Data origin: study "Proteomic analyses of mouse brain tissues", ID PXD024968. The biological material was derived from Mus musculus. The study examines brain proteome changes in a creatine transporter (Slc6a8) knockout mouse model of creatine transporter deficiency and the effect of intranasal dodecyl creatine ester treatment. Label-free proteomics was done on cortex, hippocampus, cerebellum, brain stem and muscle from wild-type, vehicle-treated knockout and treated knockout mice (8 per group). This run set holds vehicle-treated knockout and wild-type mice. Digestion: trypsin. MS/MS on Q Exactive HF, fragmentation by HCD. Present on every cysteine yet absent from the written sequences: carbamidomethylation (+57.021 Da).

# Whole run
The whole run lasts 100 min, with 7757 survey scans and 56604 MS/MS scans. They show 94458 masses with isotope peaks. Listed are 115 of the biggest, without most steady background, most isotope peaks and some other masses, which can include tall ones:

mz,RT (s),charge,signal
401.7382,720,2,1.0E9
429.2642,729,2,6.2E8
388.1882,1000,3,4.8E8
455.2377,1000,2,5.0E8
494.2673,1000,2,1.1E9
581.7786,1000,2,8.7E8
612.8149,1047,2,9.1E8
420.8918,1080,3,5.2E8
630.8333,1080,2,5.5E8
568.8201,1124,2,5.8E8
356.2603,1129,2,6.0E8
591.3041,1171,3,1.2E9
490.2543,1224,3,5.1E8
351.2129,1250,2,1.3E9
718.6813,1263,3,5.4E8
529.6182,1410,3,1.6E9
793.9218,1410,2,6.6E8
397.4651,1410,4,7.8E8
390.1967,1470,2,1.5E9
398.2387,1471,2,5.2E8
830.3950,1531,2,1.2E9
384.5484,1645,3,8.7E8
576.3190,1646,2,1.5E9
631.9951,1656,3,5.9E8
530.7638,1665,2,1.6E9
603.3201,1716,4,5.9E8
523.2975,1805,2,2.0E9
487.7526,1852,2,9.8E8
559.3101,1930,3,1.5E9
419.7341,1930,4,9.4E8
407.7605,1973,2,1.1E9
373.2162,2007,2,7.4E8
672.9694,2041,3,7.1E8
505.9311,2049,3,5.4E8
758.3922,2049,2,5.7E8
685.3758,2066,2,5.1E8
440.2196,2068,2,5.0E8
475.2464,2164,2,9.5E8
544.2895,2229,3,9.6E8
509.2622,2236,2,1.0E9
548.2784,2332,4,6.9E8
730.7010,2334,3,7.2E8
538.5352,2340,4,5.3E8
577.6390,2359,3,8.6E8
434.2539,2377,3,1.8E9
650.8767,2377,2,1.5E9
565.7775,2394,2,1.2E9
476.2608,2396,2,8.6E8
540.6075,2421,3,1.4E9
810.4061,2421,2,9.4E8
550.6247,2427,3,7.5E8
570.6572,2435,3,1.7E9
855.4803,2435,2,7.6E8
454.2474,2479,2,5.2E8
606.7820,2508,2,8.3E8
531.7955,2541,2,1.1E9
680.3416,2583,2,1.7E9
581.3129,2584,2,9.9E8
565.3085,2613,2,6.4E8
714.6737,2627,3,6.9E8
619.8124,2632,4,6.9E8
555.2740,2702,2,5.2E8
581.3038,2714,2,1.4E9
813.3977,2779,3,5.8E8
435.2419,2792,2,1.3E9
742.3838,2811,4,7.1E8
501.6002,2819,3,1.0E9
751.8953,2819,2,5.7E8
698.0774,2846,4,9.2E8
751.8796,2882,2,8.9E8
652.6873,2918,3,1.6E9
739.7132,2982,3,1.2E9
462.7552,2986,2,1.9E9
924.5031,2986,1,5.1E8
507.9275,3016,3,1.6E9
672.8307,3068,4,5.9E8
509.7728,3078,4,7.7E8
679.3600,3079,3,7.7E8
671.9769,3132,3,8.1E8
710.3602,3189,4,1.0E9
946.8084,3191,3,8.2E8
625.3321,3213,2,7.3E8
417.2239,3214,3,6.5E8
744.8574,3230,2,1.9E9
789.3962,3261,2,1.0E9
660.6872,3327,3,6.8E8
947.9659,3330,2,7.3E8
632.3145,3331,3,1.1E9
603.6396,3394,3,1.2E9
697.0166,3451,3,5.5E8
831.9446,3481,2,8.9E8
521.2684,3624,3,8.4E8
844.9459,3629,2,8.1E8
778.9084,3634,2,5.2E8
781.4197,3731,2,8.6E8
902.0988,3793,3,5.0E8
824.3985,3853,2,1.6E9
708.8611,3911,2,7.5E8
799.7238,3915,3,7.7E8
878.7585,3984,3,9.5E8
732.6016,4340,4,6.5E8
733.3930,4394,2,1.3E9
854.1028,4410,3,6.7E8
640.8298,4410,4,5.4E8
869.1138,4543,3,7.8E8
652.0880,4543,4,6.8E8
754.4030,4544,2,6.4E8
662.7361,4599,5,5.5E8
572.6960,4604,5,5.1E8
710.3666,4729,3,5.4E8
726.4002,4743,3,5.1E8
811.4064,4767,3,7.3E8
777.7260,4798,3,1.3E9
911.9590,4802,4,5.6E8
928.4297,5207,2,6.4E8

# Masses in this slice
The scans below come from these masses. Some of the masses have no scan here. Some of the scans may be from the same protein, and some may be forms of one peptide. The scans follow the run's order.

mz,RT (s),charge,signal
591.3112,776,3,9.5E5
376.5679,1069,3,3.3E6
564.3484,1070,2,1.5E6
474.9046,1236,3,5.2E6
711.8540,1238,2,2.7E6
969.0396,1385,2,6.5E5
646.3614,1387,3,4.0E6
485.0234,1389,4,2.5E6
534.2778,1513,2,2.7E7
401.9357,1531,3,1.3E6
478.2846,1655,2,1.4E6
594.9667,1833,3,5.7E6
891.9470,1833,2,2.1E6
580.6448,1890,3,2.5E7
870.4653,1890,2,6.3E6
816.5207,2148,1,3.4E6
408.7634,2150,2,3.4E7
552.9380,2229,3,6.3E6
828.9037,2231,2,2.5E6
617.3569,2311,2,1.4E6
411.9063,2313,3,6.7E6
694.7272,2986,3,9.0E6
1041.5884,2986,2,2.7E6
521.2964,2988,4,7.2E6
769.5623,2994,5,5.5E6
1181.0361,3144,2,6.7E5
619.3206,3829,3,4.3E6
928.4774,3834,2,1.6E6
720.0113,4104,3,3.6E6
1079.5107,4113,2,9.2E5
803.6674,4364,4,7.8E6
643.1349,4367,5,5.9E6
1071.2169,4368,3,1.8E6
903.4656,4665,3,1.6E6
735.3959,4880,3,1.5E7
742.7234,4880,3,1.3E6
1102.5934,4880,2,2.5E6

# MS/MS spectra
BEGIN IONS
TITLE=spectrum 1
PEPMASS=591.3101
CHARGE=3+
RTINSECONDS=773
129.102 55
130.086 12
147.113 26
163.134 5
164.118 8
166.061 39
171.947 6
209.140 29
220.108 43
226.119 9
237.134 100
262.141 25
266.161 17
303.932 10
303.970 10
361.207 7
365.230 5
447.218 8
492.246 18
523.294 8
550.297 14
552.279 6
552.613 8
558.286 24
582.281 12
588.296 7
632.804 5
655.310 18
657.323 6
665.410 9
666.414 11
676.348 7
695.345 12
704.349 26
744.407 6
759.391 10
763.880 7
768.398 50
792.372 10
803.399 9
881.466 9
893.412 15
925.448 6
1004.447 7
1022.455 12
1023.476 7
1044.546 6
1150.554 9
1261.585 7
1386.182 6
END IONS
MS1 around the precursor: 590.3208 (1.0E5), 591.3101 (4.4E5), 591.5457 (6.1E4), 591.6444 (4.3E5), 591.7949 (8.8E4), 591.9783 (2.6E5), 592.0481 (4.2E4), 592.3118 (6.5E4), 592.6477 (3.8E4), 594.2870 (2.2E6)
Ion assignments:
129.10,y1-H2O
130.09,y1-NH3
147.11,y1
209.14,a2
237.13,b2
262.14,y2
266.16,HK internal
361.21,y3
365.23,b3
447.22,y7^2
492.25,y4
550.30,b10-H2O^2
558.29,y14^3
655.31,y5
695.35,y12-H2O^2
704.35,y12^2
759.39,y13-H2O^2
768.40,y13^2
792.37,y6
893.41,y7
1004.45,y8-H2O
1022.46,y8
1150.55,y9
Call: VHKGSIKETHYMVDK
Certainty: 0.99
Not ruled out: none
From: Titin (Ttn, A2ASS6)

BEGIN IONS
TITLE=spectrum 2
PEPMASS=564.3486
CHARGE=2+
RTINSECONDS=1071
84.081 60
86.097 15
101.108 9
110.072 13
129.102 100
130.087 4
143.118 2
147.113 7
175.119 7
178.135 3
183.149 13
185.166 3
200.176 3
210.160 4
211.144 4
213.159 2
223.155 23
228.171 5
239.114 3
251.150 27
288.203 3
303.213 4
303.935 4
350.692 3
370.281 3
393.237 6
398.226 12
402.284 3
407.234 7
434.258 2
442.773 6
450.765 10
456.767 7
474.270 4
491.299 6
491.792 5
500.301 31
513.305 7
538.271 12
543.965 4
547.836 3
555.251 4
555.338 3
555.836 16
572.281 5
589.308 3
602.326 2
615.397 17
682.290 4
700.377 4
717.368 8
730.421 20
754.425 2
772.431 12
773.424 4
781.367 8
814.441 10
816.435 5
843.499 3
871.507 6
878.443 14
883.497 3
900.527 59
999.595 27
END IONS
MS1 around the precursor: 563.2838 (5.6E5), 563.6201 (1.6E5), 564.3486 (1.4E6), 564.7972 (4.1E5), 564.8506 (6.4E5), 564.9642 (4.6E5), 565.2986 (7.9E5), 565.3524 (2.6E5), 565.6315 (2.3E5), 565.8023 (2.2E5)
Ion assignments:
84.08,K-NH3 immonium
86.10,L/I immonium
101.11,a1
129.10,y1-H2O
130.09,y1-NH3
147.11,y1
200.18,a2
210.16,b2-H2O
211.14,b2-NH3
228.17,b2
303.21,y2
402.28,y3
450.77,y8^2
491.30,b9^2
491.79,y9-NH3^2
500.30,y9^2
513.31,b5
555.34,parent-H2O^2
555.84,parent-NH3^2
615.40,y5
730.42,y6
843.50,y7
883.50,y8-NH3
900.53,y8
999.60,y9
Call: KVGIDNVVRK
Certainty: 0.99
Not ruled out: none
From: Titin (Ttn, A2ASS6)

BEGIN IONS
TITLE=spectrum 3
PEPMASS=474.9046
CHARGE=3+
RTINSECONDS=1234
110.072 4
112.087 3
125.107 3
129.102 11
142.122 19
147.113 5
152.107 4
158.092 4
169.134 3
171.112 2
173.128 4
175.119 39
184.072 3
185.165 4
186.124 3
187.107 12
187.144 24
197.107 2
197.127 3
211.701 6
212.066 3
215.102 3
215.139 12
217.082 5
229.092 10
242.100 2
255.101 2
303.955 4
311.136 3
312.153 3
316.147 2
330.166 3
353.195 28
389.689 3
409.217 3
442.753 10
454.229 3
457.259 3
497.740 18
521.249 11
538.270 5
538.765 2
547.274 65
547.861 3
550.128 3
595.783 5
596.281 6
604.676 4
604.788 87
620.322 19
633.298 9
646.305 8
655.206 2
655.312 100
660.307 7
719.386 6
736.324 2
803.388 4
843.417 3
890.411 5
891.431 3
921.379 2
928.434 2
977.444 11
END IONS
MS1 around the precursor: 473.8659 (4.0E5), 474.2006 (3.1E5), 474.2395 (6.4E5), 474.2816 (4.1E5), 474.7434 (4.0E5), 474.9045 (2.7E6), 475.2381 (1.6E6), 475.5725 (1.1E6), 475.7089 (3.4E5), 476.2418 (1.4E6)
Ion assignments:
112.09,R-NH3 immonium
158.09,y1-NH3
175.12,y1
186.12,y3-H2O^2
187.11,VS internal
187.14,a2
197.13,b2-H2O
215.10,DV internal
215.14,b2
217.08,TD internal
312.15,b3-H2O
316.15,TDV internal
330.17,b3
353.20,y5^2
454.23,y7^2
497.74,y8^2
538.27,y9-H2O^2
538.77,y9-NH3^2
547.27,y9^2
595.78,y10-H2O^2
596.28,y10-H2O^2+i
604.79,y10^2
646.31,y11-H2O^2
655.31,y11^2
803.39,y6-NH3
890.41,y7-NH3
977.44,y8-NH3
Call: ITDVSSDRCTIR
Certainty: 0.99
Not ruled out: none
From: Titin (Ttn, A2ASS6)

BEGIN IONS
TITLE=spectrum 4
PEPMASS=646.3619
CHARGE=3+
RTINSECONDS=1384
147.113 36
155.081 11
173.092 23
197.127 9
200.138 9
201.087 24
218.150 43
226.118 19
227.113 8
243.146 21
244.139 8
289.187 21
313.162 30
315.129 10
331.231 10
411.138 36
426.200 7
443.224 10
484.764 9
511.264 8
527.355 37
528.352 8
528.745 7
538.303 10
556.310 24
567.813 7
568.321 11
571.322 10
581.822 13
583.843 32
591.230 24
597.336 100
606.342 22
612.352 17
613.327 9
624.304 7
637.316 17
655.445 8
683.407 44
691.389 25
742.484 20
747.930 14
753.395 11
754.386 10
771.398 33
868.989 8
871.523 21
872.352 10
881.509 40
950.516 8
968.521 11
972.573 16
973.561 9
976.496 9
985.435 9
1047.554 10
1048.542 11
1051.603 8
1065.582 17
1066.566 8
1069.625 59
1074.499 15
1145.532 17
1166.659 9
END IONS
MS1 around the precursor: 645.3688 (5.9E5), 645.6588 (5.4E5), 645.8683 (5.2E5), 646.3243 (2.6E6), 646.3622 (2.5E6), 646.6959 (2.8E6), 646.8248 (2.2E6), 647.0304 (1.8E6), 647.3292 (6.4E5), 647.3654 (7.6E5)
Ion assignments:
147.11,y1
155.08,GP internal
173.09,a2
197.13,PV internal
200.14,y2-H2O
201.09,b2
218.15,y2
243.15,NK internal
315.13,b3
331.23,y3
426.20,b4-NH3
443.22,b4
527.36,y5
538.30,b5-H2O
556.31,b5
583.84,y11^2
612.35,y12^2
613.33,b6
655.45,y6
691.39,y14^2
742.48,y7
747.93,y15^2
753.40,b8-H2O
754.39,b15^2
771.40,b8
868.99,y17^2
871.52,y8
972.57,y9
1048.54,b11-H2O
1051.60,y10-H2O
1066.57,b11
1069.63,y10
Call: AENKIGTGPPTESKPVIAK
Certainty: 0.99
Not ruled out: none
From: Titin (Ttn, A2ASS6)

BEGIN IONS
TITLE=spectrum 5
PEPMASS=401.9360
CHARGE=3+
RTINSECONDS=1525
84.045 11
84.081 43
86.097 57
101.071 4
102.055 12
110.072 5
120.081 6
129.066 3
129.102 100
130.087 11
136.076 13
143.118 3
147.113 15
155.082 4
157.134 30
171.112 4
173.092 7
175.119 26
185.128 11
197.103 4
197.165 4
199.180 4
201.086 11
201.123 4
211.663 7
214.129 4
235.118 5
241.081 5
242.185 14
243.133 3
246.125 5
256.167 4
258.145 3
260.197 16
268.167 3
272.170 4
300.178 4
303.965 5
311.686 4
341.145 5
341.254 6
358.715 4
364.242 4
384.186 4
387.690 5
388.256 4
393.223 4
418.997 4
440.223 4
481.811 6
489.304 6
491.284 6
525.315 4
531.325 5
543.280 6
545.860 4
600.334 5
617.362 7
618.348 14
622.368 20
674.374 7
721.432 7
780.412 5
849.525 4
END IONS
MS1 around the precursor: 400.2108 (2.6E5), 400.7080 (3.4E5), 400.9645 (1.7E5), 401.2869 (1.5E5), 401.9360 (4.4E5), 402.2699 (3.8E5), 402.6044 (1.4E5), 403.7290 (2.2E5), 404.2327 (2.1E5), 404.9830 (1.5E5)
Ion assignments:
84.05,Q-NH3 immonium
84.08,K-NH3 immonium
86.10,L/I immonium
101.07,Q immonium
110.07,H immonium
129.10,y1-H2O
130.09,y1-NH3
147.11,y1
242.19,b2
258.15,y2-NH3
311.69,y5^2
341.25,LKV internal
364.24,y9^3
388.26,y3
481.81,y8^2
525.32,y4
545.86,y9^2
622.37,y5
721.43,y6
849.53,y7
Call: LKLKVPHLQK
Certainty: 0.99
Not ruled out: none
From: Titin (Ttn, A2ASS6)

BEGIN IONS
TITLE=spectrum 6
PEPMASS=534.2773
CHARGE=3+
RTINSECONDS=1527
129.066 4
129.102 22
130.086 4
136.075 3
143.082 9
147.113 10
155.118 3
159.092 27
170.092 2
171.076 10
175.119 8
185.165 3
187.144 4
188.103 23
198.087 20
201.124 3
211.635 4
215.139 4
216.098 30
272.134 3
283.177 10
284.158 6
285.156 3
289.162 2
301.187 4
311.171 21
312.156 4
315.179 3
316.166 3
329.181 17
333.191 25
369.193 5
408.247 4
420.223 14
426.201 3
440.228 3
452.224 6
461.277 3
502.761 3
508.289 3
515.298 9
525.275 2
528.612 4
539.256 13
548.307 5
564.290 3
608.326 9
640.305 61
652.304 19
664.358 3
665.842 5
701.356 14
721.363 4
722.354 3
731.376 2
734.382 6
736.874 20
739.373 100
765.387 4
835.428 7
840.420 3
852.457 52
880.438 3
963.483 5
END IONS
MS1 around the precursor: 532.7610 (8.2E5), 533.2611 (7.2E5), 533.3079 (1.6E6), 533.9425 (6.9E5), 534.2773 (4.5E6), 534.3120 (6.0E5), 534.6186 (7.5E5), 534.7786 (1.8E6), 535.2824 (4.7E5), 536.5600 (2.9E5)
Ion assignments:
129.10,y1-H2O
130.09,y1-NH3
147.11,y1
159.09,W immonium
440.23,b4
461.28,y4
548.31,y5
652.30,b6
734.38,y6
765.39,b7
835.43,y7
Call: GRPEPDITWSKEGK as its M+1 isotope
Certainty: 0.90
Not ruled out: none
From: Titin (Ttn, A2ASS6)

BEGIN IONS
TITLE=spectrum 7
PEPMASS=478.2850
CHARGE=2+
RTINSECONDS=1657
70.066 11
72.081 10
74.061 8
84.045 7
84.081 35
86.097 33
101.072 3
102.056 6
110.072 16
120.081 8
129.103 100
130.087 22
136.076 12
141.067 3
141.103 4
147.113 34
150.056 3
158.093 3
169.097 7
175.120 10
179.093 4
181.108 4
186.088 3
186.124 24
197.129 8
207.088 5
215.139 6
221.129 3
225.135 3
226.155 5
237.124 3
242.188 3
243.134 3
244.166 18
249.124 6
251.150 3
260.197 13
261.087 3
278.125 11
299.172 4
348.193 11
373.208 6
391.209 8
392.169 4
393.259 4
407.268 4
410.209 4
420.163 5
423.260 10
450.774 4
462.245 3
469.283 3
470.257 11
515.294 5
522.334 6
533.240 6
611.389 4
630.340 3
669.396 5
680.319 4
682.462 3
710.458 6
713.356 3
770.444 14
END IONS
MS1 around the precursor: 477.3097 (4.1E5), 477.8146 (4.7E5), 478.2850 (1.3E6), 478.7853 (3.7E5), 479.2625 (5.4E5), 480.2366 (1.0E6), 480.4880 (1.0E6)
Ion assignments:
72.08,V immonium
74.06,T immonium
84.08,K-NH3 immonium
86.10,L/I immonium
120.08,F immonium
129.10,y1-H2O
130.09,y1-NH3
136.08,Y immonium
147.11,y1
169.10,b2-NH3
186.12,b2
242.19,y2-H2O
260.20,y2
348.19,TFV internal
410.21,FVY internal
423.26,y3
469.28,parent-H2O^2
515.29,b5-H2O
522.33,y4
669.40,y5
770.44,y6
Call: GKTFVYLK
Certainty: 0.99
Not ruled out: none
From: Titin (Ttn, A2ASS6)

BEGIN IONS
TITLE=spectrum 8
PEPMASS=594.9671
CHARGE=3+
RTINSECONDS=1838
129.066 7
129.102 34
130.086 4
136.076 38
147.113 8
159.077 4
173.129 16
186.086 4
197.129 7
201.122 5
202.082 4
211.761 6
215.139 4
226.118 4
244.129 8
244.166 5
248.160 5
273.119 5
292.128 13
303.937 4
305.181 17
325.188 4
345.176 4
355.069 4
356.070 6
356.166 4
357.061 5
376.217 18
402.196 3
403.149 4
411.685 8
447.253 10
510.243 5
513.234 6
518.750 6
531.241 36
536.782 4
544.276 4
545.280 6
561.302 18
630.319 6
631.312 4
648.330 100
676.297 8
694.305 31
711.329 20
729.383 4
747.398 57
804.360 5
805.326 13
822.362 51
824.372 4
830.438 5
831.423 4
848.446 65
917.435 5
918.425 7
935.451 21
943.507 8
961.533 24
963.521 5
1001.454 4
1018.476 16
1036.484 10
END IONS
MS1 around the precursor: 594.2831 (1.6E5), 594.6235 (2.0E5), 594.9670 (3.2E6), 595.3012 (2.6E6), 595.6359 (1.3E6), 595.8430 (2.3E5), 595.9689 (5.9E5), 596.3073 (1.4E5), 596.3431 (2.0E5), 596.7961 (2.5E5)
Ion assignments:
129.07,AG internal
129.10,y1-H2O
130.09,y1-NH3
136.08,Y immonium
147.11,y1
159.08,TG internal
173.13,TV-CO internal
186.09,NA internal
197.13,LT-H2O internal
201.12,TV internal
202.08,SN internal
215.14,LT internal
226.12,b2-H2O
244.13,b2
248.16,y2
273.12,SNA internal
292.13,YQ internal
305.18,y3
345.18,b3
376.22,y4
402.20,b4
403.15,DTGE internal
411.69,b7^2
447.25,y5
513.23,b5-H2O
518.75,b9^2
531.24,b5
536.78,y11-NH3^2
544.28,y6-NH3
561.30,y6
630.32,y7-H2O
648.33,y7
676.30,b6-H2O
694.31,b6
729.38,y8-H2O
747.40,y8
822.36,b7
830.44,y9-H2O
831.42,y9-NH3
848.45,y9
917.44,b8-H2O
918.43,b8-NH3
935.45,b8
961.53,y10
1018.48,b9-H2O
1036.48,b9
Call: KDTGEYQLTVSNAAGTK
Certainty: 0.99
Not ruled out: none
From: Titin (Ttn, A2ASS6)

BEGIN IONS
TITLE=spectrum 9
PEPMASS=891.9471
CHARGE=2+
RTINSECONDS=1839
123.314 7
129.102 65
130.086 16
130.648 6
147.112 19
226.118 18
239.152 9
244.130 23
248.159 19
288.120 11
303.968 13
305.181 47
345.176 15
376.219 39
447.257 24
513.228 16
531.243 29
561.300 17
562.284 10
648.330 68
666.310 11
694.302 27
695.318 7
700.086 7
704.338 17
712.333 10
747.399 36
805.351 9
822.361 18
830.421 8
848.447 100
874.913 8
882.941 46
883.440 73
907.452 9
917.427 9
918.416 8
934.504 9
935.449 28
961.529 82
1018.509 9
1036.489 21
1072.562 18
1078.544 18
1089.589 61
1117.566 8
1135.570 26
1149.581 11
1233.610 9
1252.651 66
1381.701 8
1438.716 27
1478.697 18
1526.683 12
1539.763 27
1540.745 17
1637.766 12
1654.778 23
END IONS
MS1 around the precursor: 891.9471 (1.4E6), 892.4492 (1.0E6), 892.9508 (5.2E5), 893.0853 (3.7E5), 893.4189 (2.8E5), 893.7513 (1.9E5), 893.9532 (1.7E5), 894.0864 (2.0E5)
Same neutral mass as scan 8, at another charge and at about the same time. Shared peaks include scan 8's y3, y4, y5, y6, y7, y8, y9 and y10.
Ion assignments:
129.10,y1-H2O
130.09,y1-NH3
147.11,y1
226.12,b2-H2O
244.13,b2
248.16,y2
288.12,TGE internal
305.18,y3
345.18,b3
376.22,y4
447.26,y5
513.23,b5-H2O
531.24,b5
561.30,y6
648.33,y7
666.31,a6
694.30,b6
704.34,b13^2
747.40,y8
822.36,b7
848.45,y9
882.94,parent-H2O^2
883.44,parent-NH3^2
907.45,a8
917.43,b8-H2O
918.42,b8-NH3
935.45,b8
961.53,y10
1036.49,b9
1072.56,y11-NH3
1089.59,y11
1135.57,b10
1252.65,y12
1381.70,y13
1438.72,y14
1478.70,b14
1539.76,y15
1637.77,y16-NH3
1654.78,y16
Call: KDTGEYQLTVSNAAGTK
Certainty: 0.99
Not ruled out: none
From: Titin (Ttn, A2ASS6)

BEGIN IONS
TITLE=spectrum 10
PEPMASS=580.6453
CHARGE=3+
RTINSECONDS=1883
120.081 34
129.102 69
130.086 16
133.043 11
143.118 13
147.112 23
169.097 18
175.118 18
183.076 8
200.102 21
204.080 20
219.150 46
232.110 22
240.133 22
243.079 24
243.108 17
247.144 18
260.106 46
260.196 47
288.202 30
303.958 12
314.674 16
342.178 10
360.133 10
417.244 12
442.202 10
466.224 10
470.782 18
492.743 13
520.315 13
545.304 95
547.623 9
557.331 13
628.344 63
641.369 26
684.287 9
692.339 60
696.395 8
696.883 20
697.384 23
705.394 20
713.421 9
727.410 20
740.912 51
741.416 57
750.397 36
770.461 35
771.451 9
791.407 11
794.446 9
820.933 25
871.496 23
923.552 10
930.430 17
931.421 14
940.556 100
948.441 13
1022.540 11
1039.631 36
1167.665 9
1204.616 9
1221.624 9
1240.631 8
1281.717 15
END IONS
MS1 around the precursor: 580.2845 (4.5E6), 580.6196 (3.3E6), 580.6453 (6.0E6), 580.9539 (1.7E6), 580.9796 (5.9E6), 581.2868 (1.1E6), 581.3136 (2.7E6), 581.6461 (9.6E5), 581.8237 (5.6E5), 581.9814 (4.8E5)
Ion assignments:
129.10,y1-H2O
130.09,y1-NH3
133.04,C(cam) immonium
147.11,y1
232.11,a2
260.11,b2
260.20,y2
342.18,NQV internal
360.13,CAQ internal
442.20,AQNQ internal
470.78,y9^2
520.32,y10^2
547.62,y15^3
557.33,y5
641.37,y12^2
684.29,b6-NH3
696.40,y6-NH3
696.88,y13-NH3^2
697.38,y13-NH3^2+i
705.39,y13^2
713.42,y6
740.91,y14^2
741.42,y14^2+i
770.46,y7
820.93,y15^2
940.56,y9
1039.63,y10
1167.67,y11
1281.72,y12
Call: VCAQNQVGIGRPAELK
Certainty: 0.99
Not ruled out: none
From: Titin (Ttn, A2ASS6)

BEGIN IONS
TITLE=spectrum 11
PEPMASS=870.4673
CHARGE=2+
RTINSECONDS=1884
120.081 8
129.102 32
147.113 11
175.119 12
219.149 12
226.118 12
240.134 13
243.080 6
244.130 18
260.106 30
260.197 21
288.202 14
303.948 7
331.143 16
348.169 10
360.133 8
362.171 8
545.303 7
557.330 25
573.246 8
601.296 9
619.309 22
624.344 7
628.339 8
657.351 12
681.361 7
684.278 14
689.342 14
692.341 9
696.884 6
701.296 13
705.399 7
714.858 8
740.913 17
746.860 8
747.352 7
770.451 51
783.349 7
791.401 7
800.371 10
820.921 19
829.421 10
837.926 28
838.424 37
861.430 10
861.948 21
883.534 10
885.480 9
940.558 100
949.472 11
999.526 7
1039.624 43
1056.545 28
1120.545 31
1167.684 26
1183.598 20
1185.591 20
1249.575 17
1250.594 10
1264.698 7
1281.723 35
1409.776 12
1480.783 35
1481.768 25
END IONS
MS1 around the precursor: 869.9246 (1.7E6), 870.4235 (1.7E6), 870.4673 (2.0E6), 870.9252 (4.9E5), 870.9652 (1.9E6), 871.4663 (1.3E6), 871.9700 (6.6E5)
Same neutral mass as scan 10, in a different charge state and at about the same time. The peaks in common include that scan's y7, y9, y10, y11, y12, y13^2, y14^2 and y15^2.
Ion assignments:
129.10,y1-H2O
147.11,y1
260.11,b2
260.20,y2
331.14,b3
360.13,CAQ internal
557.33,y5
573.25,b5
684.28,b6-NH3
696.88,y13-NH3^2
701.30,b6
705.40,y13^2
740.91,y14^2
770.45,y7
783.35,b7-NH3
800.37,b7
820.92,y15^2
861.95,parent-NH3^2
883.53,y8
940.56,y9
1039.62,y10
1167.68,y11
1183.60,b11
1264.70,y12-NH3
1281.72,y12
1409.78,y13
Call: VCAQNQVGIGRPAELK
Certainty: 0.99
Not ruled out: none
From: Titin (Ttn, A2ASS6)

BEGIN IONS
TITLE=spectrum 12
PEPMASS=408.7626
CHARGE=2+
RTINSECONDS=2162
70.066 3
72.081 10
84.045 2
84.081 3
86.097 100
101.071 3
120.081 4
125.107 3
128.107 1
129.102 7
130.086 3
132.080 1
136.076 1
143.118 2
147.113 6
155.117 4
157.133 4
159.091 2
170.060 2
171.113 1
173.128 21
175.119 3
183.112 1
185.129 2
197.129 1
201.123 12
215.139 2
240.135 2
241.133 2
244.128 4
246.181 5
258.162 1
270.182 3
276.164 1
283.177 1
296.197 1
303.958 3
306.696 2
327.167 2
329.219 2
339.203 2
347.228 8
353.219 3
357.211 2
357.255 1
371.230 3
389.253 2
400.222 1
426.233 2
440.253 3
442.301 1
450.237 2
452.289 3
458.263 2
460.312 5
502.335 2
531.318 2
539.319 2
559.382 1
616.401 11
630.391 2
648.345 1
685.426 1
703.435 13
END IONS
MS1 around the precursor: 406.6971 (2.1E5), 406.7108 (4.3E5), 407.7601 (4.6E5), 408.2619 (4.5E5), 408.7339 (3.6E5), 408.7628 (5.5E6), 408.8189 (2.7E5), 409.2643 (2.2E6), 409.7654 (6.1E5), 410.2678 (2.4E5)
Ion assignments:
72.08,V immonium
84.08,K-NH3 immonium
86.10,L/I immonium
129.10,y1-H2O
130.09,y1-NH3
147.11,y1
173.13,a2
183.11,b2-H2O
197.13,LT-H2O internal
201.12,b2
215.14,LT internal
240.14,b3-H2O
244.13,SGV internal
246.18,y2
270.18,GVL internal
329.22,y3-H2O
339.20,b4-H2O
347.23,y3
357.21,b4
371.23,GVLT internal
442.30,y4-H2O
452.29,b5-H2O
460.31,y4
559.38,y5
616.40,y6
685.43,y7-H2O
703.44,y7
Call: LSGVLTVK
Certainty: 0.99
Not ruled out: none
From: Titin (Ttn, A2ASS6)

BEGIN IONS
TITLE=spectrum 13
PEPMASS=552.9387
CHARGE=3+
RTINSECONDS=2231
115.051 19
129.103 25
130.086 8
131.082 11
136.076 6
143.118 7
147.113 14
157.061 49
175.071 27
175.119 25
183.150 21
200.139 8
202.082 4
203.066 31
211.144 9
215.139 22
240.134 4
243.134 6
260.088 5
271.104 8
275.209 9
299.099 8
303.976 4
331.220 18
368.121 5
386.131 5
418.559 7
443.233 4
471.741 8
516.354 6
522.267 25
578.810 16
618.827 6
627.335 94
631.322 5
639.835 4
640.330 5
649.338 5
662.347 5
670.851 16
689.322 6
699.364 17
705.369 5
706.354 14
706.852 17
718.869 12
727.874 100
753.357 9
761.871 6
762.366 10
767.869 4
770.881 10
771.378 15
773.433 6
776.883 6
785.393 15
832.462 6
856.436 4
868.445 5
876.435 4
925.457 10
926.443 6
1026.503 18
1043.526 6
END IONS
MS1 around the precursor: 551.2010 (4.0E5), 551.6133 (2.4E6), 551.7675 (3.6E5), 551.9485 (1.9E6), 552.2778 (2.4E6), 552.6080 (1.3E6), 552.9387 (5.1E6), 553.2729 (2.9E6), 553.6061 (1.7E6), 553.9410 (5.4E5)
Ion assignments:
115.05,GG internal
136.08,Y immonium
175.07,a2
175.12,y1
183.15,PI-CO internal
202.08,GGS internal
203.07,b2
211.14,PI internal
215.14,IT internal
260.09,b3
299.10,b4-H2O
331.22,y2
386.13,b5-H2O
443.23,y6^2
471.74,y7^2
522.27,y8^2
578.81,y9^2
618.83,y10-NH3^2
627.34,y10^2
670.85,y11^2
699.36,y12^2
705.37,y5-NH3
718.87,y13-H2O^2
727.87,y13^2
785.39,y14^2
925.46,y7-NH3
1026.50,y8-NH3
1043.53,y8
Call: SDGGSPITGYYVERR
Certainty: 0.99
Not ruled out: none
From: Titin (Ttn, A2ASS6)

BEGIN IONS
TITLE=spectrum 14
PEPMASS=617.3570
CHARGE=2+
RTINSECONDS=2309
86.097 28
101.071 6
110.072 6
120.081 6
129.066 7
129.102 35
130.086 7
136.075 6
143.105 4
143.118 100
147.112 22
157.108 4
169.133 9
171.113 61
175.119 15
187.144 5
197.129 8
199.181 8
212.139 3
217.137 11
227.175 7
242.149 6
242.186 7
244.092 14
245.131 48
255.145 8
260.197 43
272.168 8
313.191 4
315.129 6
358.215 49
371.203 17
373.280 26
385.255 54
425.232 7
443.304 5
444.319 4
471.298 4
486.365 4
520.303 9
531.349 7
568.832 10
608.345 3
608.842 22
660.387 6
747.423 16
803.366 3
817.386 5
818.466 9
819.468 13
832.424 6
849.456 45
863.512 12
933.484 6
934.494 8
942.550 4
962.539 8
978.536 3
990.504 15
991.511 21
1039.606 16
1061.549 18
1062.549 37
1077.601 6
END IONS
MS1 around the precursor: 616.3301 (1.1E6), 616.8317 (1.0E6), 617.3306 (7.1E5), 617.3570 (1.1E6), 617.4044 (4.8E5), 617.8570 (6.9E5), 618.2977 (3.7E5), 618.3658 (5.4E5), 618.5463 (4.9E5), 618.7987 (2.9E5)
Ion assignments:
86.10,L/I immonium
110.07,H immonium
157.11,y1-H2O
175.12,y1
255.15,y2-NH3
272.17,y2
371.20,b3
385.26,y3
425.23,b7^2
608.35,parent-H2O^2
608.84,parent-NH3^2
832.42,b7-NH3
849.46,b7
863.51,y7
962.54,b8
978.54,y8
1077.60,y9
Call: RVDLIHDLPR
Certainty: 0.99
Not ruled out: none
From: Titin (Ttn, A2ASS6)
Probably co-isolated: AVAGDASESALLK [z=2] - y1 147.11, b2 171.11, b3 242.15, y2 260.20, y3 373.28, y4 444.32, y5 531.35, y6 660.39, y7 747.42, y8 818.47, y9 933.48, y10 990.50, y11 1061.55

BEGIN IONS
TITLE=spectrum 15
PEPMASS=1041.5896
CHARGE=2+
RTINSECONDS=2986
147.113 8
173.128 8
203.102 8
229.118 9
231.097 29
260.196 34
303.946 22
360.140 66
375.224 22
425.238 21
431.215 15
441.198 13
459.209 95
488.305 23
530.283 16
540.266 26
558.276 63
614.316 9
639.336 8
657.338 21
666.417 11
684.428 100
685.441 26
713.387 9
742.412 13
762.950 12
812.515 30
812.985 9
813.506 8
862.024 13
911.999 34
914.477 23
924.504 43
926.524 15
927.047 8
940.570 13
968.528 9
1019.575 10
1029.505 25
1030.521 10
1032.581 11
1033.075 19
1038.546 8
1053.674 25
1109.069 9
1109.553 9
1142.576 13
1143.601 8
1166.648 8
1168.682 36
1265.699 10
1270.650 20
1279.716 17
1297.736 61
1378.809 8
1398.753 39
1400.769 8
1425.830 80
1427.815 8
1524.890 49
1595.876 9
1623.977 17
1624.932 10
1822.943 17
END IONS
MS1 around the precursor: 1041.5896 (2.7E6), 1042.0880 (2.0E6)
Ion assignments:
147.11,y1
203.10,a2
229.12,EV internal
231.10,b2
260.20,y2
360.14,b3
375.22,y3
425.24,PVLD internal
431.22,a4
441.20,b4-H2O
459.21,b4
488.31,y4
530.28,a5
540.27,b5-H2O
558.28,b5
639.34,b6-H2O
657.34,b6
666.42,y6-H2O
684.43,y6
762.95,y13^2
812.52,y7
862.02,y15^2
912.00,b16^2
914.48,b8
940.57,y8
968.53,b17^2
1029.51,b9
1032.58,parent-H2O^2
1033.08,parent-NH3^2
1053.67,y9
1142.58,b10
1168.68,y10
1270.65,b11
1279.72,y11-H2O
1297.74,y11
1398.75,b12
1425.83,y12
1524.89,y13
1623.98,y14
Call: TEEVVVKEDLQKPVLDLK
Certainty: 0.99
Not ruled out: none
From: Titin (Ttn, A2ASS6)

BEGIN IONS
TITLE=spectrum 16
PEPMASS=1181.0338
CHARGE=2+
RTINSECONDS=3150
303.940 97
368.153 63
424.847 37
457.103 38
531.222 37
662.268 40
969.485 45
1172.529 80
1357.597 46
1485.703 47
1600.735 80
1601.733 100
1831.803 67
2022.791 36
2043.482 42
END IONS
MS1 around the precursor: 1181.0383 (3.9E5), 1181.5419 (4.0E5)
Ion assignments:
368.15,b3
531.22,b4
662.27,b5
969.49,y7
1172.53,parent-NH3^2
1357.60,y10
1485.70,y11
1600.74,y12
1601.73,y12+i
Call: ETHYMVDKCVENQIYEFR
Certainty: 0.90
Not ruled out: none
From: Titin (Ttn, A2ASS6)

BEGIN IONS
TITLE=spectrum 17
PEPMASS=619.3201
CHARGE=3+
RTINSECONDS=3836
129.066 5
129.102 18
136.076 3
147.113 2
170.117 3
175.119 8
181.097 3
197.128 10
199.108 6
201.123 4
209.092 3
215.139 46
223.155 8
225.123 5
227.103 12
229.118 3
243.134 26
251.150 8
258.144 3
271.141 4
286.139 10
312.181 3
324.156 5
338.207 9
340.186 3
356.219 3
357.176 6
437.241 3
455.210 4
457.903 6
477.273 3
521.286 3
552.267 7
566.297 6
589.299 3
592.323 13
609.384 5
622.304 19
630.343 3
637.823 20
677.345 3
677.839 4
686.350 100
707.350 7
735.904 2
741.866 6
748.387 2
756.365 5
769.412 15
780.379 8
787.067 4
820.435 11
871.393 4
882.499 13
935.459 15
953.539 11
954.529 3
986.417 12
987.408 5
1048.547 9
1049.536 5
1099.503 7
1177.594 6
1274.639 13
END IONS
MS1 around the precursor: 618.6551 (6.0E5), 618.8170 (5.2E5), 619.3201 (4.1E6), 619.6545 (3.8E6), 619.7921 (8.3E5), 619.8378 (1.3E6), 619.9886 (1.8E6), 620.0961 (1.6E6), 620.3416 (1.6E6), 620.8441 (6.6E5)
Ion assignments:
129.10,y1-H2O
147.11,y1
199.11,EP-CO internal
201.12,ID-CO internal
209.09,EP-H2O internal
215.14,a2
225.12,b2-H2O
227.10,EP internal
229.12,ID internal
243.13,b2
324.16,EPP internal
338.21,b3-H2O
340.19,LEP internal
356.22,b3
437.24,LEPP internal
455.21,PEID internal
521.29,y4
552.27,PPEID internal
589.30,y10^2
592.32,y5
637.82,y11^2
677.35,y12-H2O^2
677.84,y12-NH3^2
686.35,y12^2
707.35,y6
741.87,y13-H2O^2
820.44,y7
935.46,y8
1048.55,y9
1177.59,y10
1274.64,y11
Call: EILEPPEIDLDASMRK
Certainty: 0.99
Not ruled out: none
From: Titin (Ttn, A2ASS6)

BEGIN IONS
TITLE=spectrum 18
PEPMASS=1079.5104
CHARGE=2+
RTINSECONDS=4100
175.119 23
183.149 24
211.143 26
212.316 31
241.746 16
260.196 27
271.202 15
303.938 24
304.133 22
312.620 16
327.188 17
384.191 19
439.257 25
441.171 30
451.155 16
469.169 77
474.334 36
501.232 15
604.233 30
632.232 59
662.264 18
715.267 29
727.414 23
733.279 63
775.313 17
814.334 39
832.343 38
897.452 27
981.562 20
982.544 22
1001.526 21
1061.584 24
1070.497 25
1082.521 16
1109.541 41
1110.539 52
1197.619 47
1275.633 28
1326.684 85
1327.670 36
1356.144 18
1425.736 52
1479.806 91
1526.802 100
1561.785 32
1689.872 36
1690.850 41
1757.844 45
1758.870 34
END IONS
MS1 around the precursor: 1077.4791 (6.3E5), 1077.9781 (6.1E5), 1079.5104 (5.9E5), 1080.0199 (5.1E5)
Ion assignments:
260.20,y2
441.17,a4
451.16,b4-H2O
469.17,b4
474.33,y4
604.23,a5
632.23,b5
715.27,b6-H2O
733.28,b6
814.33,b7-H2O
832.34,b7
981.56,y9
1070.50,parent-H2O^2
1197.62,y11
1326.68,y12
1425.74,y13
1526.80,y14
1689.87,y15
Call: TDDHYTVETDSFSSVLTIK
Certainty: 0.90
Not ruled out: none
From: Titin (Ttn, A2ASS6)

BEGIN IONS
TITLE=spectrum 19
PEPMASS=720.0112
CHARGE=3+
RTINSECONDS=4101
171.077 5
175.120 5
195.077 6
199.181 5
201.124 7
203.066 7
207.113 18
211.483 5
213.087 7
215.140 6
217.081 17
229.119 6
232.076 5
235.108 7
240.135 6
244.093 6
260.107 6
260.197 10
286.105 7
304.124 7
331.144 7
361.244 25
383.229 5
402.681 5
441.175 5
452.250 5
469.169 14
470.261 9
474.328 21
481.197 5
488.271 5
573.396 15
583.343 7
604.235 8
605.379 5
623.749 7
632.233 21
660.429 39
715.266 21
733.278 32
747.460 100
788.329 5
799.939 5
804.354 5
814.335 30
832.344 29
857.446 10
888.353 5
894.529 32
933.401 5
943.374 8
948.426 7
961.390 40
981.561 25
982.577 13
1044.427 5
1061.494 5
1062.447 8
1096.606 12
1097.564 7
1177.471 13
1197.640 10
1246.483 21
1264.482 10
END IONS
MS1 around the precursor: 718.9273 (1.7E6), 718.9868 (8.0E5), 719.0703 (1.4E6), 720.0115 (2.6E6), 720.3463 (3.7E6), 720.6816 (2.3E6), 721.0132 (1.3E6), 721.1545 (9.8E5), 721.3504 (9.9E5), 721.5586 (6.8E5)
Same neutral mass as scan 18, at another charge and at about the same time. Recurring here: that scan's b4, b5, b6, b7, y2, y4, y9 and y11.
Ion assignments:
201.12,TV internal
203.07,DS internal
207.11,SF-CO internal
215.14,LT internal
217.08,b2
229.12,VE internal
235.11,SF internal
260.20,y2
361.24,y3
441.18,a4
469.17,b4
474.33,y4
481.20,b8^2
573.40,y5
604.24,a5
623.75,b11-H2O^2
632.23,b5
660.43,y6
715.27,b6-H2O
733.28,b6
747.46,y7
804.35,a7
814.34,b7-H2O
832.34,b7
894.53,y8
933.40,a8
943.37,b8-H2O
961.39,b8
981.56,y9
1044.43,b9-H2O
1062.45,b9
1177.47,b10
1197.64,y11
1246.48,b11-H2O
Call: TDDHYTVETDSFSSVLTIK
Certainty: 0.99
Not ruled out: none
From: Titin (Ttn, A2ASS6)

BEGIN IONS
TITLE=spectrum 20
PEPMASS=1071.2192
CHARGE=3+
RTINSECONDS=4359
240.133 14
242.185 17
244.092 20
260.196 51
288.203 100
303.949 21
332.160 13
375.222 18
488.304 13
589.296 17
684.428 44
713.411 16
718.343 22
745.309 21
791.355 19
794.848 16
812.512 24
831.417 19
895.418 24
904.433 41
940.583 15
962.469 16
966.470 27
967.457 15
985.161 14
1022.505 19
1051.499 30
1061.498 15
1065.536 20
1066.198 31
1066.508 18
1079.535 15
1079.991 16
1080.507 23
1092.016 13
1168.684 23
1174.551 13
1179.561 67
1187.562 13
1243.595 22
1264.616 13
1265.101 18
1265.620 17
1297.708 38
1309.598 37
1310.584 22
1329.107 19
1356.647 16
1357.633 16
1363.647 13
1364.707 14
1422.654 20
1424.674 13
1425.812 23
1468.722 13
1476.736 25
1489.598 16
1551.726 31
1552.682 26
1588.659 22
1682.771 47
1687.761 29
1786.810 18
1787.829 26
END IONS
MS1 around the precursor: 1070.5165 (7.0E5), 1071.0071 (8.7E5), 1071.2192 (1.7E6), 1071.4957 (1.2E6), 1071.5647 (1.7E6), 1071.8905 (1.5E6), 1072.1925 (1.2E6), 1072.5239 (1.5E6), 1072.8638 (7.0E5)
Compared with scan 15, this peptide measures about 1129.47 Da heavier. Shared peaks include scan 15's y3, y4, y6, y7, y8, y10, y11 and y12. Shifted by that mass, divided by the ion's charge: that scan's b3 to 1489.60 (b13 here), b4 to 1588.66 (b14 here), b5 to 1687.76 (b15 here), b6 to 1786.81 (b16 here), b16^2 to 1476.74 (b26^2 here).
Ion assignments:
242.19,y2-H2O
244.09,b2
260.20,y2
375.22,y3
488.30,y4
684.43,y6
713.41,y12^2
745.31,b13^2
794.85,b14^2
812.51,y7
940.58,y8
1022.51,b18^2
1065.54,parent-NH3^3
1079.99,b19^2
1168.68,y10
1264.62,b22^2
1297.71,y11
1425.81,y12
1476.74,b26^2
1489.60,b13
1588.66,b14
1687.76,b15
1786.81,b16
Call: NEGGESDWVRTEEVVVKEDLQKPVLDLK
Certainty: 0.90
Not ruled out: none
From: Titin (Ttn, A2ASS6)
Probably co-isolated: SELKMEIDDLASNMETVSK [z=2] - b5 589.30, b6 718.34, y8 895.42, y10 1079.54

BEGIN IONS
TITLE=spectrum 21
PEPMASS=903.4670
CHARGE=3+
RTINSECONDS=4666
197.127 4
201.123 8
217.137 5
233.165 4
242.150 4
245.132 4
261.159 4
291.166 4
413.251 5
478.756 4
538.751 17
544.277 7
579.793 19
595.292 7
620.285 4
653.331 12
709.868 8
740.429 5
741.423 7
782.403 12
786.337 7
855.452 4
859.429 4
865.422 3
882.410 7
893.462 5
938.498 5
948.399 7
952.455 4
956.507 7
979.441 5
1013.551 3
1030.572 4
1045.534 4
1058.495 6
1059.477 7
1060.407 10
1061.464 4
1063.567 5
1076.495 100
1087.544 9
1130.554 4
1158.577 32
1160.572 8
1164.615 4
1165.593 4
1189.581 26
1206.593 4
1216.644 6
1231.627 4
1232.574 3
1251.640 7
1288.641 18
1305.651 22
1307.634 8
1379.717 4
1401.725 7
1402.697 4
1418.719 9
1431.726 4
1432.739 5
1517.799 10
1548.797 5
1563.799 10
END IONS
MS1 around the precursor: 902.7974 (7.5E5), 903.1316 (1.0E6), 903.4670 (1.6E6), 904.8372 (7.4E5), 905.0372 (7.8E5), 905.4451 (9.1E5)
Ion assignments:
233.17,FL-CO internal
261.16,FL internal
291.17,y3
413.25,b4
478.76,b9^2
538.75,y10^2
544.28,b10^2
579.79,b11^2
595.29,y11^2
653.33,b12^2
709.87,b13^2
740.43,b7
855.45,b8
938.50,b9-H2O
956.51,b9
979.44,y9
1058.50,y10-H2O
1059.48,y10-NH3
1076.50,y10
1087.54,b10
1158.58,b11
1189.58,y11
1288.64,y12
1305.65,b12
1401.73,y13
1418.72,b13
1517.80,b14
1548.80,y14
Call: KGQVDLVDTMAFLVIPNSTRDDSGK as its M+2 isotope
Certainty: 0.99
Not ruled out: none
From: Titin (Ttn, A2ASS6)

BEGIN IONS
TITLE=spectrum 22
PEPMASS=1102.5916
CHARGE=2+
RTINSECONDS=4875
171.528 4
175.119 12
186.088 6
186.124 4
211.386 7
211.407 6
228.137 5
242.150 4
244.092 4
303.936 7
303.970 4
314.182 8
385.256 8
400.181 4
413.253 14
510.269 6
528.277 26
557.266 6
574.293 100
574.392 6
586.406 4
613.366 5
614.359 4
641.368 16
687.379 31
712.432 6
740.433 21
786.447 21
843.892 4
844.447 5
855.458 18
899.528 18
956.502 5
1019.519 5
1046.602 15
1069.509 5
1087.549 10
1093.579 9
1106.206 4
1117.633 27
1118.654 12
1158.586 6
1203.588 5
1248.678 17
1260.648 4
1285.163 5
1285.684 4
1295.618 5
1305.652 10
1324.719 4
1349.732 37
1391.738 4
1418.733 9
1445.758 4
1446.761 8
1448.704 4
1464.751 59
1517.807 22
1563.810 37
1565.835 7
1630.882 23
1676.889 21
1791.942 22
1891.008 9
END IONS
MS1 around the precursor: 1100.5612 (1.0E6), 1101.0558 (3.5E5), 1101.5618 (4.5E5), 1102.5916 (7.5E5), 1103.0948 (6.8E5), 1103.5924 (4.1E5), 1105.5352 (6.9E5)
Ion assignments:
175.12,y1
186.09,GQ internal
186.12,b2
228.14,QV internal
314.18,b3
385.26,a4
400.18,GQVD internal
413.25,b4
510.27,b5-H2O
528.28,b5
557.27,y5-NH3
574.29,y5
613.37,a6
641.37,b6
687.38,y6
712.43,a7
740.43,b7
786.45,y7
855.46,b8
899.53,y8
956.50,b9
1046.60,y9
1087.55,b10
1093.58,parent-H2O^2
1117.63,y10
1158.59,b11
1248.68,y11
1305.65,b12
1349.73,y12
1418.73,b13
1446.76,y13-H2O
1464.75,y13
1517.81,b14
1563.81,y14
1630.88,b15
1676.89,y15
1791.94,y16
1891.01,y17
Call: KGQVDLVDTMAFLVIPNSTR
Certainty: 0.99
Not ruled out: none
From: Titin (Ttn, A2ASS6)

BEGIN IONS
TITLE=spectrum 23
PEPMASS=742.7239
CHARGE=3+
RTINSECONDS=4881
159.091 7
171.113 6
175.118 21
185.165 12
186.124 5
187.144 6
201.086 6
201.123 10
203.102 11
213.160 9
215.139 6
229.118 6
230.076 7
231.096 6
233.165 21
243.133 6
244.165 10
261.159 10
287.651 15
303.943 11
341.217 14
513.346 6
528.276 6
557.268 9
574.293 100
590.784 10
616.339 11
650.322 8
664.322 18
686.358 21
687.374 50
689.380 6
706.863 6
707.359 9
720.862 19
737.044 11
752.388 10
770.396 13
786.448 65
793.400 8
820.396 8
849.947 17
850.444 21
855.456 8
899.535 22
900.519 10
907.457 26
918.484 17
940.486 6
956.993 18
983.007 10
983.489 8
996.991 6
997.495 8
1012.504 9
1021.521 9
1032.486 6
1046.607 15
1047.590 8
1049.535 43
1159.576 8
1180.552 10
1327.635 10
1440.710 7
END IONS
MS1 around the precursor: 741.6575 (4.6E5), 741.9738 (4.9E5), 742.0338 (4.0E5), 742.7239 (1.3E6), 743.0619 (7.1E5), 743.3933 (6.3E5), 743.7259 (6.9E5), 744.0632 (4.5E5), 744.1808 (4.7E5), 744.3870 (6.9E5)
Ion assignments: no assignments
Call: unassigned

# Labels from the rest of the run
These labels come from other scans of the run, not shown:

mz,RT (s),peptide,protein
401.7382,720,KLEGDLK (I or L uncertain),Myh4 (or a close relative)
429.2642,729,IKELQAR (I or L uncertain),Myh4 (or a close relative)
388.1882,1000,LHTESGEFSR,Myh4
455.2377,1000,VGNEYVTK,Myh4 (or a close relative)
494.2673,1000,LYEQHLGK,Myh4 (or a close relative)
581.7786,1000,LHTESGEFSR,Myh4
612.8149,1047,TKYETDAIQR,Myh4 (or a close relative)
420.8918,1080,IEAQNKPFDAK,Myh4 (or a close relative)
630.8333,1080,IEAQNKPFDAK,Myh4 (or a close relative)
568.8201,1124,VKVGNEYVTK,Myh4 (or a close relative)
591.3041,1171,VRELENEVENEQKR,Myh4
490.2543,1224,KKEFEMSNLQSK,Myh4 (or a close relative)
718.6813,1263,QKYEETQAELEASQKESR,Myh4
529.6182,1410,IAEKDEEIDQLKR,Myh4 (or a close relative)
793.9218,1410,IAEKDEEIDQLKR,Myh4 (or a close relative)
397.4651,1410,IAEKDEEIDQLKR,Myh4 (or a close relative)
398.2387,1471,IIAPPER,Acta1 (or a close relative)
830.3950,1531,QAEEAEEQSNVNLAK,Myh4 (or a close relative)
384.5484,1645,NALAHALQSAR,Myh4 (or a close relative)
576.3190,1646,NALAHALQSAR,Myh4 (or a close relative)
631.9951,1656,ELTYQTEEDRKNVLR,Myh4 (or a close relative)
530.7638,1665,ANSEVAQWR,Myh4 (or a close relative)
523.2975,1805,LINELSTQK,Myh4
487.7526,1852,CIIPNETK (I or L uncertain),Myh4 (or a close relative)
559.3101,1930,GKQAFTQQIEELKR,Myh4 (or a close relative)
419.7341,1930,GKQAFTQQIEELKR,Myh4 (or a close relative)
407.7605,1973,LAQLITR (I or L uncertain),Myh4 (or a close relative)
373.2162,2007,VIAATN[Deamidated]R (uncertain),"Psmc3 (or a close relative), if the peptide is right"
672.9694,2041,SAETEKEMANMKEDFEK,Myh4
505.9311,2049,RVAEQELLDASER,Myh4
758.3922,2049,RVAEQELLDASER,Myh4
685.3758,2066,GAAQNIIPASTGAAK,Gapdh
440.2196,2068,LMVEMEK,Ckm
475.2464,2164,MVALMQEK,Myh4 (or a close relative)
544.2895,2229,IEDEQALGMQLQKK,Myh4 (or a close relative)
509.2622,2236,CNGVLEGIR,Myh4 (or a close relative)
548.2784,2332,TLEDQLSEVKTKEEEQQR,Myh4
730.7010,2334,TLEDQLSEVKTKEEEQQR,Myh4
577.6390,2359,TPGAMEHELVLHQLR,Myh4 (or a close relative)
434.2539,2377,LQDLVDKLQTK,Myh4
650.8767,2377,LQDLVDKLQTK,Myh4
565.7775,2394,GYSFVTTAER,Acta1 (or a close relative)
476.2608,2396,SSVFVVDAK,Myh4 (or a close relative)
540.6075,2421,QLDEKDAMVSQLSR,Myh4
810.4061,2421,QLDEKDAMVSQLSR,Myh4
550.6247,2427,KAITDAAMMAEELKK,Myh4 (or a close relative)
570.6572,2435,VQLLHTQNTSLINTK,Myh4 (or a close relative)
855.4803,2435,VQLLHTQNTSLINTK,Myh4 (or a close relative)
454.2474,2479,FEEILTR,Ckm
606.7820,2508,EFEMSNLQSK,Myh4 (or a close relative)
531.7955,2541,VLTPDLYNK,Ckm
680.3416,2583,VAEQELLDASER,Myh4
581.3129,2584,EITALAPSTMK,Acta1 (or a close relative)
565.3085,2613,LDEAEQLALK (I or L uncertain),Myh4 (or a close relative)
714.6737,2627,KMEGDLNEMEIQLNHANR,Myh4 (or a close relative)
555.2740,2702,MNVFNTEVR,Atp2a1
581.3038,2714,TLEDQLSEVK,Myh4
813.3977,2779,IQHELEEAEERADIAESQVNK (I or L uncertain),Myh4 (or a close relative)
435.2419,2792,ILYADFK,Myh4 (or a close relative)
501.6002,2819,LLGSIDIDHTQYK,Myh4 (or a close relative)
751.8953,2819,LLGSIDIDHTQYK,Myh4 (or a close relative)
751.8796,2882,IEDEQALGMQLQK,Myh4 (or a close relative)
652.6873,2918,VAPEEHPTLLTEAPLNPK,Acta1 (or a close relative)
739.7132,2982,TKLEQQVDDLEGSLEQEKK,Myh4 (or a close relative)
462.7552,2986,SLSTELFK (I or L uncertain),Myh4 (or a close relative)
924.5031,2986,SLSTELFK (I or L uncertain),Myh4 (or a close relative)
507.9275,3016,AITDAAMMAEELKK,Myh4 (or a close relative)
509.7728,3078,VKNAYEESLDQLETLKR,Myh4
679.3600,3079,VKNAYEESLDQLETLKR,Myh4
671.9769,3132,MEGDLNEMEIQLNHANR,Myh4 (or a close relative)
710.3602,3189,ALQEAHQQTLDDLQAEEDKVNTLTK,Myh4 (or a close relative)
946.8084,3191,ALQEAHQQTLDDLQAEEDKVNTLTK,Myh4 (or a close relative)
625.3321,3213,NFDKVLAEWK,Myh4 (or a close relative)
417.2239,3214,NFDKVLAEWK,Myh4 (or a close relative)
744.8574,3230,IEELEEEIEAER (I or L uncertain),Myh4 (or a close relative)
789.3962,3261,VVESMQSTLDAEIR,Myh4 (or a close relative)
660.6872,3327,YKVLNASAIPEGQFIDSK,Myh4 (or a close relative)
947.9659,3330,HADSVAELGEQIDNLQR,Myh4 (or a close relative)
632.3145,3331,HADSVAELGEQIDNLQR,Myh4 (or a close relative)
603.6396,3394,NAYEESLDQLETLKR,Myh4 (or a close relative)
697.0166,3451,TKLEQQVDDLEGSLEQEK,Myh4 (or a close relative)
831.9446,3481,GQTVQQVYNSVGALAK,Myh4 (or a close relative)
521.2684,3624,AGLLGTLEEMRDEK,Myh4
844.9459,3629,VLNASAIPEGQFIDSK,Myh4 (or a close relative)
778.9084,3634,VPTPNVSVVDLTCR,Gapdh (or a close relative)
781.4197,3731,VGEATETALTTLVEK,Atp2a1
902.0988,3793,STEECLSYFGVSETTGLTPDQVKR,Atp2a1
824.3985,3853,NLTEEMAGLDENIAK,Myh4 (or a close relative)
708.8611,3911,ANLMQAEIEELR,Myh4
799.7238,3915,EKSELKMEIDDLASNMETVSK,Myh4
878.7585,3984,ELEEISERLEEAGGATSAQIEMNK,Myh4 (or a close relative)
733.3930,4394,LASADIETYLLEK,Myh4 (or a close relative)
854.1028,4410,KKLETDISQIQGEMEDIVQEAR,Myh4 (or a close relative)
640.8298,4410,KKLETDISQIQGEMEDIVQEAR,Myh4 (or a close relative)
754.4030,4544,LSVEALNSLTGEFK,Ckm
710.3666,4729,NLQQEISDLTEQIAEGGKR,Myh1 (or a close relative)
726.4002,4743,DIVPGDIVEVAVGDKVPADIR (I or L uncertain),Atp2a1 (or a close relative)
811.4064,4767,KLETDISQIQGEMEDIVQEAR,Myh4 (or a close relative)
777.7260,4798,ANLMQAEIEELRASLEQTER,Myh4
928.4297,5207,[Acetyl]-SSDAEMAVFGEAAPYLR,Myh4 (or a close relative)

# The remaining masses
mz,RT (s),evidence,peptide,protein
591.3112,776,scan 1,VHKGSIKETHYMVDK,Ttn
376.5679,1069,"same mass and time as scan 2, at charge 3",KVGIDNVVRK,Ttn
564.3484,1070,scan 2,KVGIDNVVRK,Ttn
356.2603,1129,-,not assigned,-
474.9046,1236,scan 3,ITDVSSDRCTIR,Ttn
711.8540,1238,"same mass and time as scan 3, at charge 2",ITDVSSDRCTIR,Ttn
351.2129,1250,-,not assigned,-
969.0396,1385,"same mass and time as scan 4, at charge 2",AENKIGTGPPTESKPVIAK,Ttn
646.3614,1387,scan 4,AENKIGTGPPTESKPVIAK,Ttn
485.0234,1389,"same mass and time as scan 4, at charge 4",AENKIGTGPPTESKPVIAK,Ttn
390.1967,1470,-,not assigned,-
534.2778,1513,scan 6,GRPEPDITWSKEGK as its M+1 isotope,Ttn
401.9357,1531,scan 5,LKLKVPHLQK,Ttn
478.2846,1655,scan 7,GKTFVYLK,Ttn
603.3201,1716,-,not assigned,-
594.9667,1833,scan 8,KDTGEYQLTVSNAAGTK,Ttn
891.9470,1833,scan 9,KDTGEYQLTVSNAAGTK,Ttn
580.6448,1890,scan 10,VCAQNQVGIGRPAELK,Ttn
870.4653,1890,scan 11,VCAQNQVGIGRPAELK,Ttn
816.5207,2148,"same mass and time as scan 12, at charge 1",LSGVLTVK,Ttn
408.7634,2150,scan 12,LSGVLTVK,Ttn
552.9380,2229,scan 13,SDGGSPITGYYVERR,Ttn
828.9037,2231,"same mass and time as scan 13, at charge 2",SDGGSPITGYYVERR,Ttn
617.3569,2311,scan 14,RVDLIHDLPR,Ttn
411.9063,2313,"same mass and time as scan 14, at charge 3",RVDLIHDLPR,Ttn
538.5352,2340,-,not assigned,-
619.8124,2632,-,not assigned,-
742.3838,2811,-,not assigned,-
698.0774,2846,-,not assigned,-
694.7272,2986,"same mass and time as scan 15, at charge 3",TEEVVVKEDLQKPVLDLK,Ttn
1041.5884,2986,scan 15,TEEVVVKEDLQKPVLDLK,Ttn
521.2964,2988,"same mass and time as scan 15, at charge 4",TEEVVVKEDLQKPVLDLK,Ttn
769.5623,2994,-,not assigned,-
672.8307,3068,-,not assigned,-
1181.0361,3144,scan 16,ETHYMVDKCVENQIYEFR,Ttn
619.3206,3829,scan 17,EILEPPEIDLDASMRK,Ttn
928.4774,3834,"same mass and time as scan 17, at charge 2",EILEPPEIDLDASMRK,Ttn
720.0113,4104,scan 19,TDDHYTVETDSFSSVLTIK,Ttn
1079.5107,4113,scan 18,TDDHYTVETDSFSSVLTIK,Ttn
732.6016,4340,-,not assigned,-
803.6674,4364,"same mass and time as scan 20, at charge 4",NEGGESDWVRTEEVVVKEDLQKPVLDLK,Ttn
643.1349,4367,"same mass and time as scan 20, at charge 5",NEGGESDWVRTEEVVVKEDLQKPVLDLK,Ttn
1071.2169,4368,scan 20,NEGGESDWVRTEEVVVKEDLQKPVLDLK,Ttn
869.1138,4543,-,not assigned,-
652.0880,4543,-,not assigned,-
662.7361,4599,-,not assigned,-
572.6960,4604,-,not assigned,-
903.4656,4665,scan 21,KGQVDLVDTMAFLVIPNSTRDDSGK as its M+2 isotope,Ttn
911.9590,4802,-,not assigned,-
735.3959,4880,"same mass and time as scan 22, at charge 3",KGQVDLVDTMAFLVIPNSTR,Ttn
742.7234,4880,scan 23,not assigned,-
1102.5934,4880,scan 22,KGQVDLVDTMAFLVIPNSTR,Ttn

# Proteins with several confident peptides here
- Scans 1, 2, 3, 4, 5, 6, 7, 8, 9, 10, 11, 12, 13, 14, 15, 16, 17, 18, 19, 20, 21 and 22: 19 peptides of Titin (Ttn, A2ASS6). These scans cover residues 19342-19360, 19365-19381, 19450-19459, 19518-19532, 19723-19736, 19743-19752, 19902-19909, 19939-19963, 19968-20003, 20094-20105, 20161-20179, 20366-20381, 20388-20403 and 20431-20464 of its 35213 residues.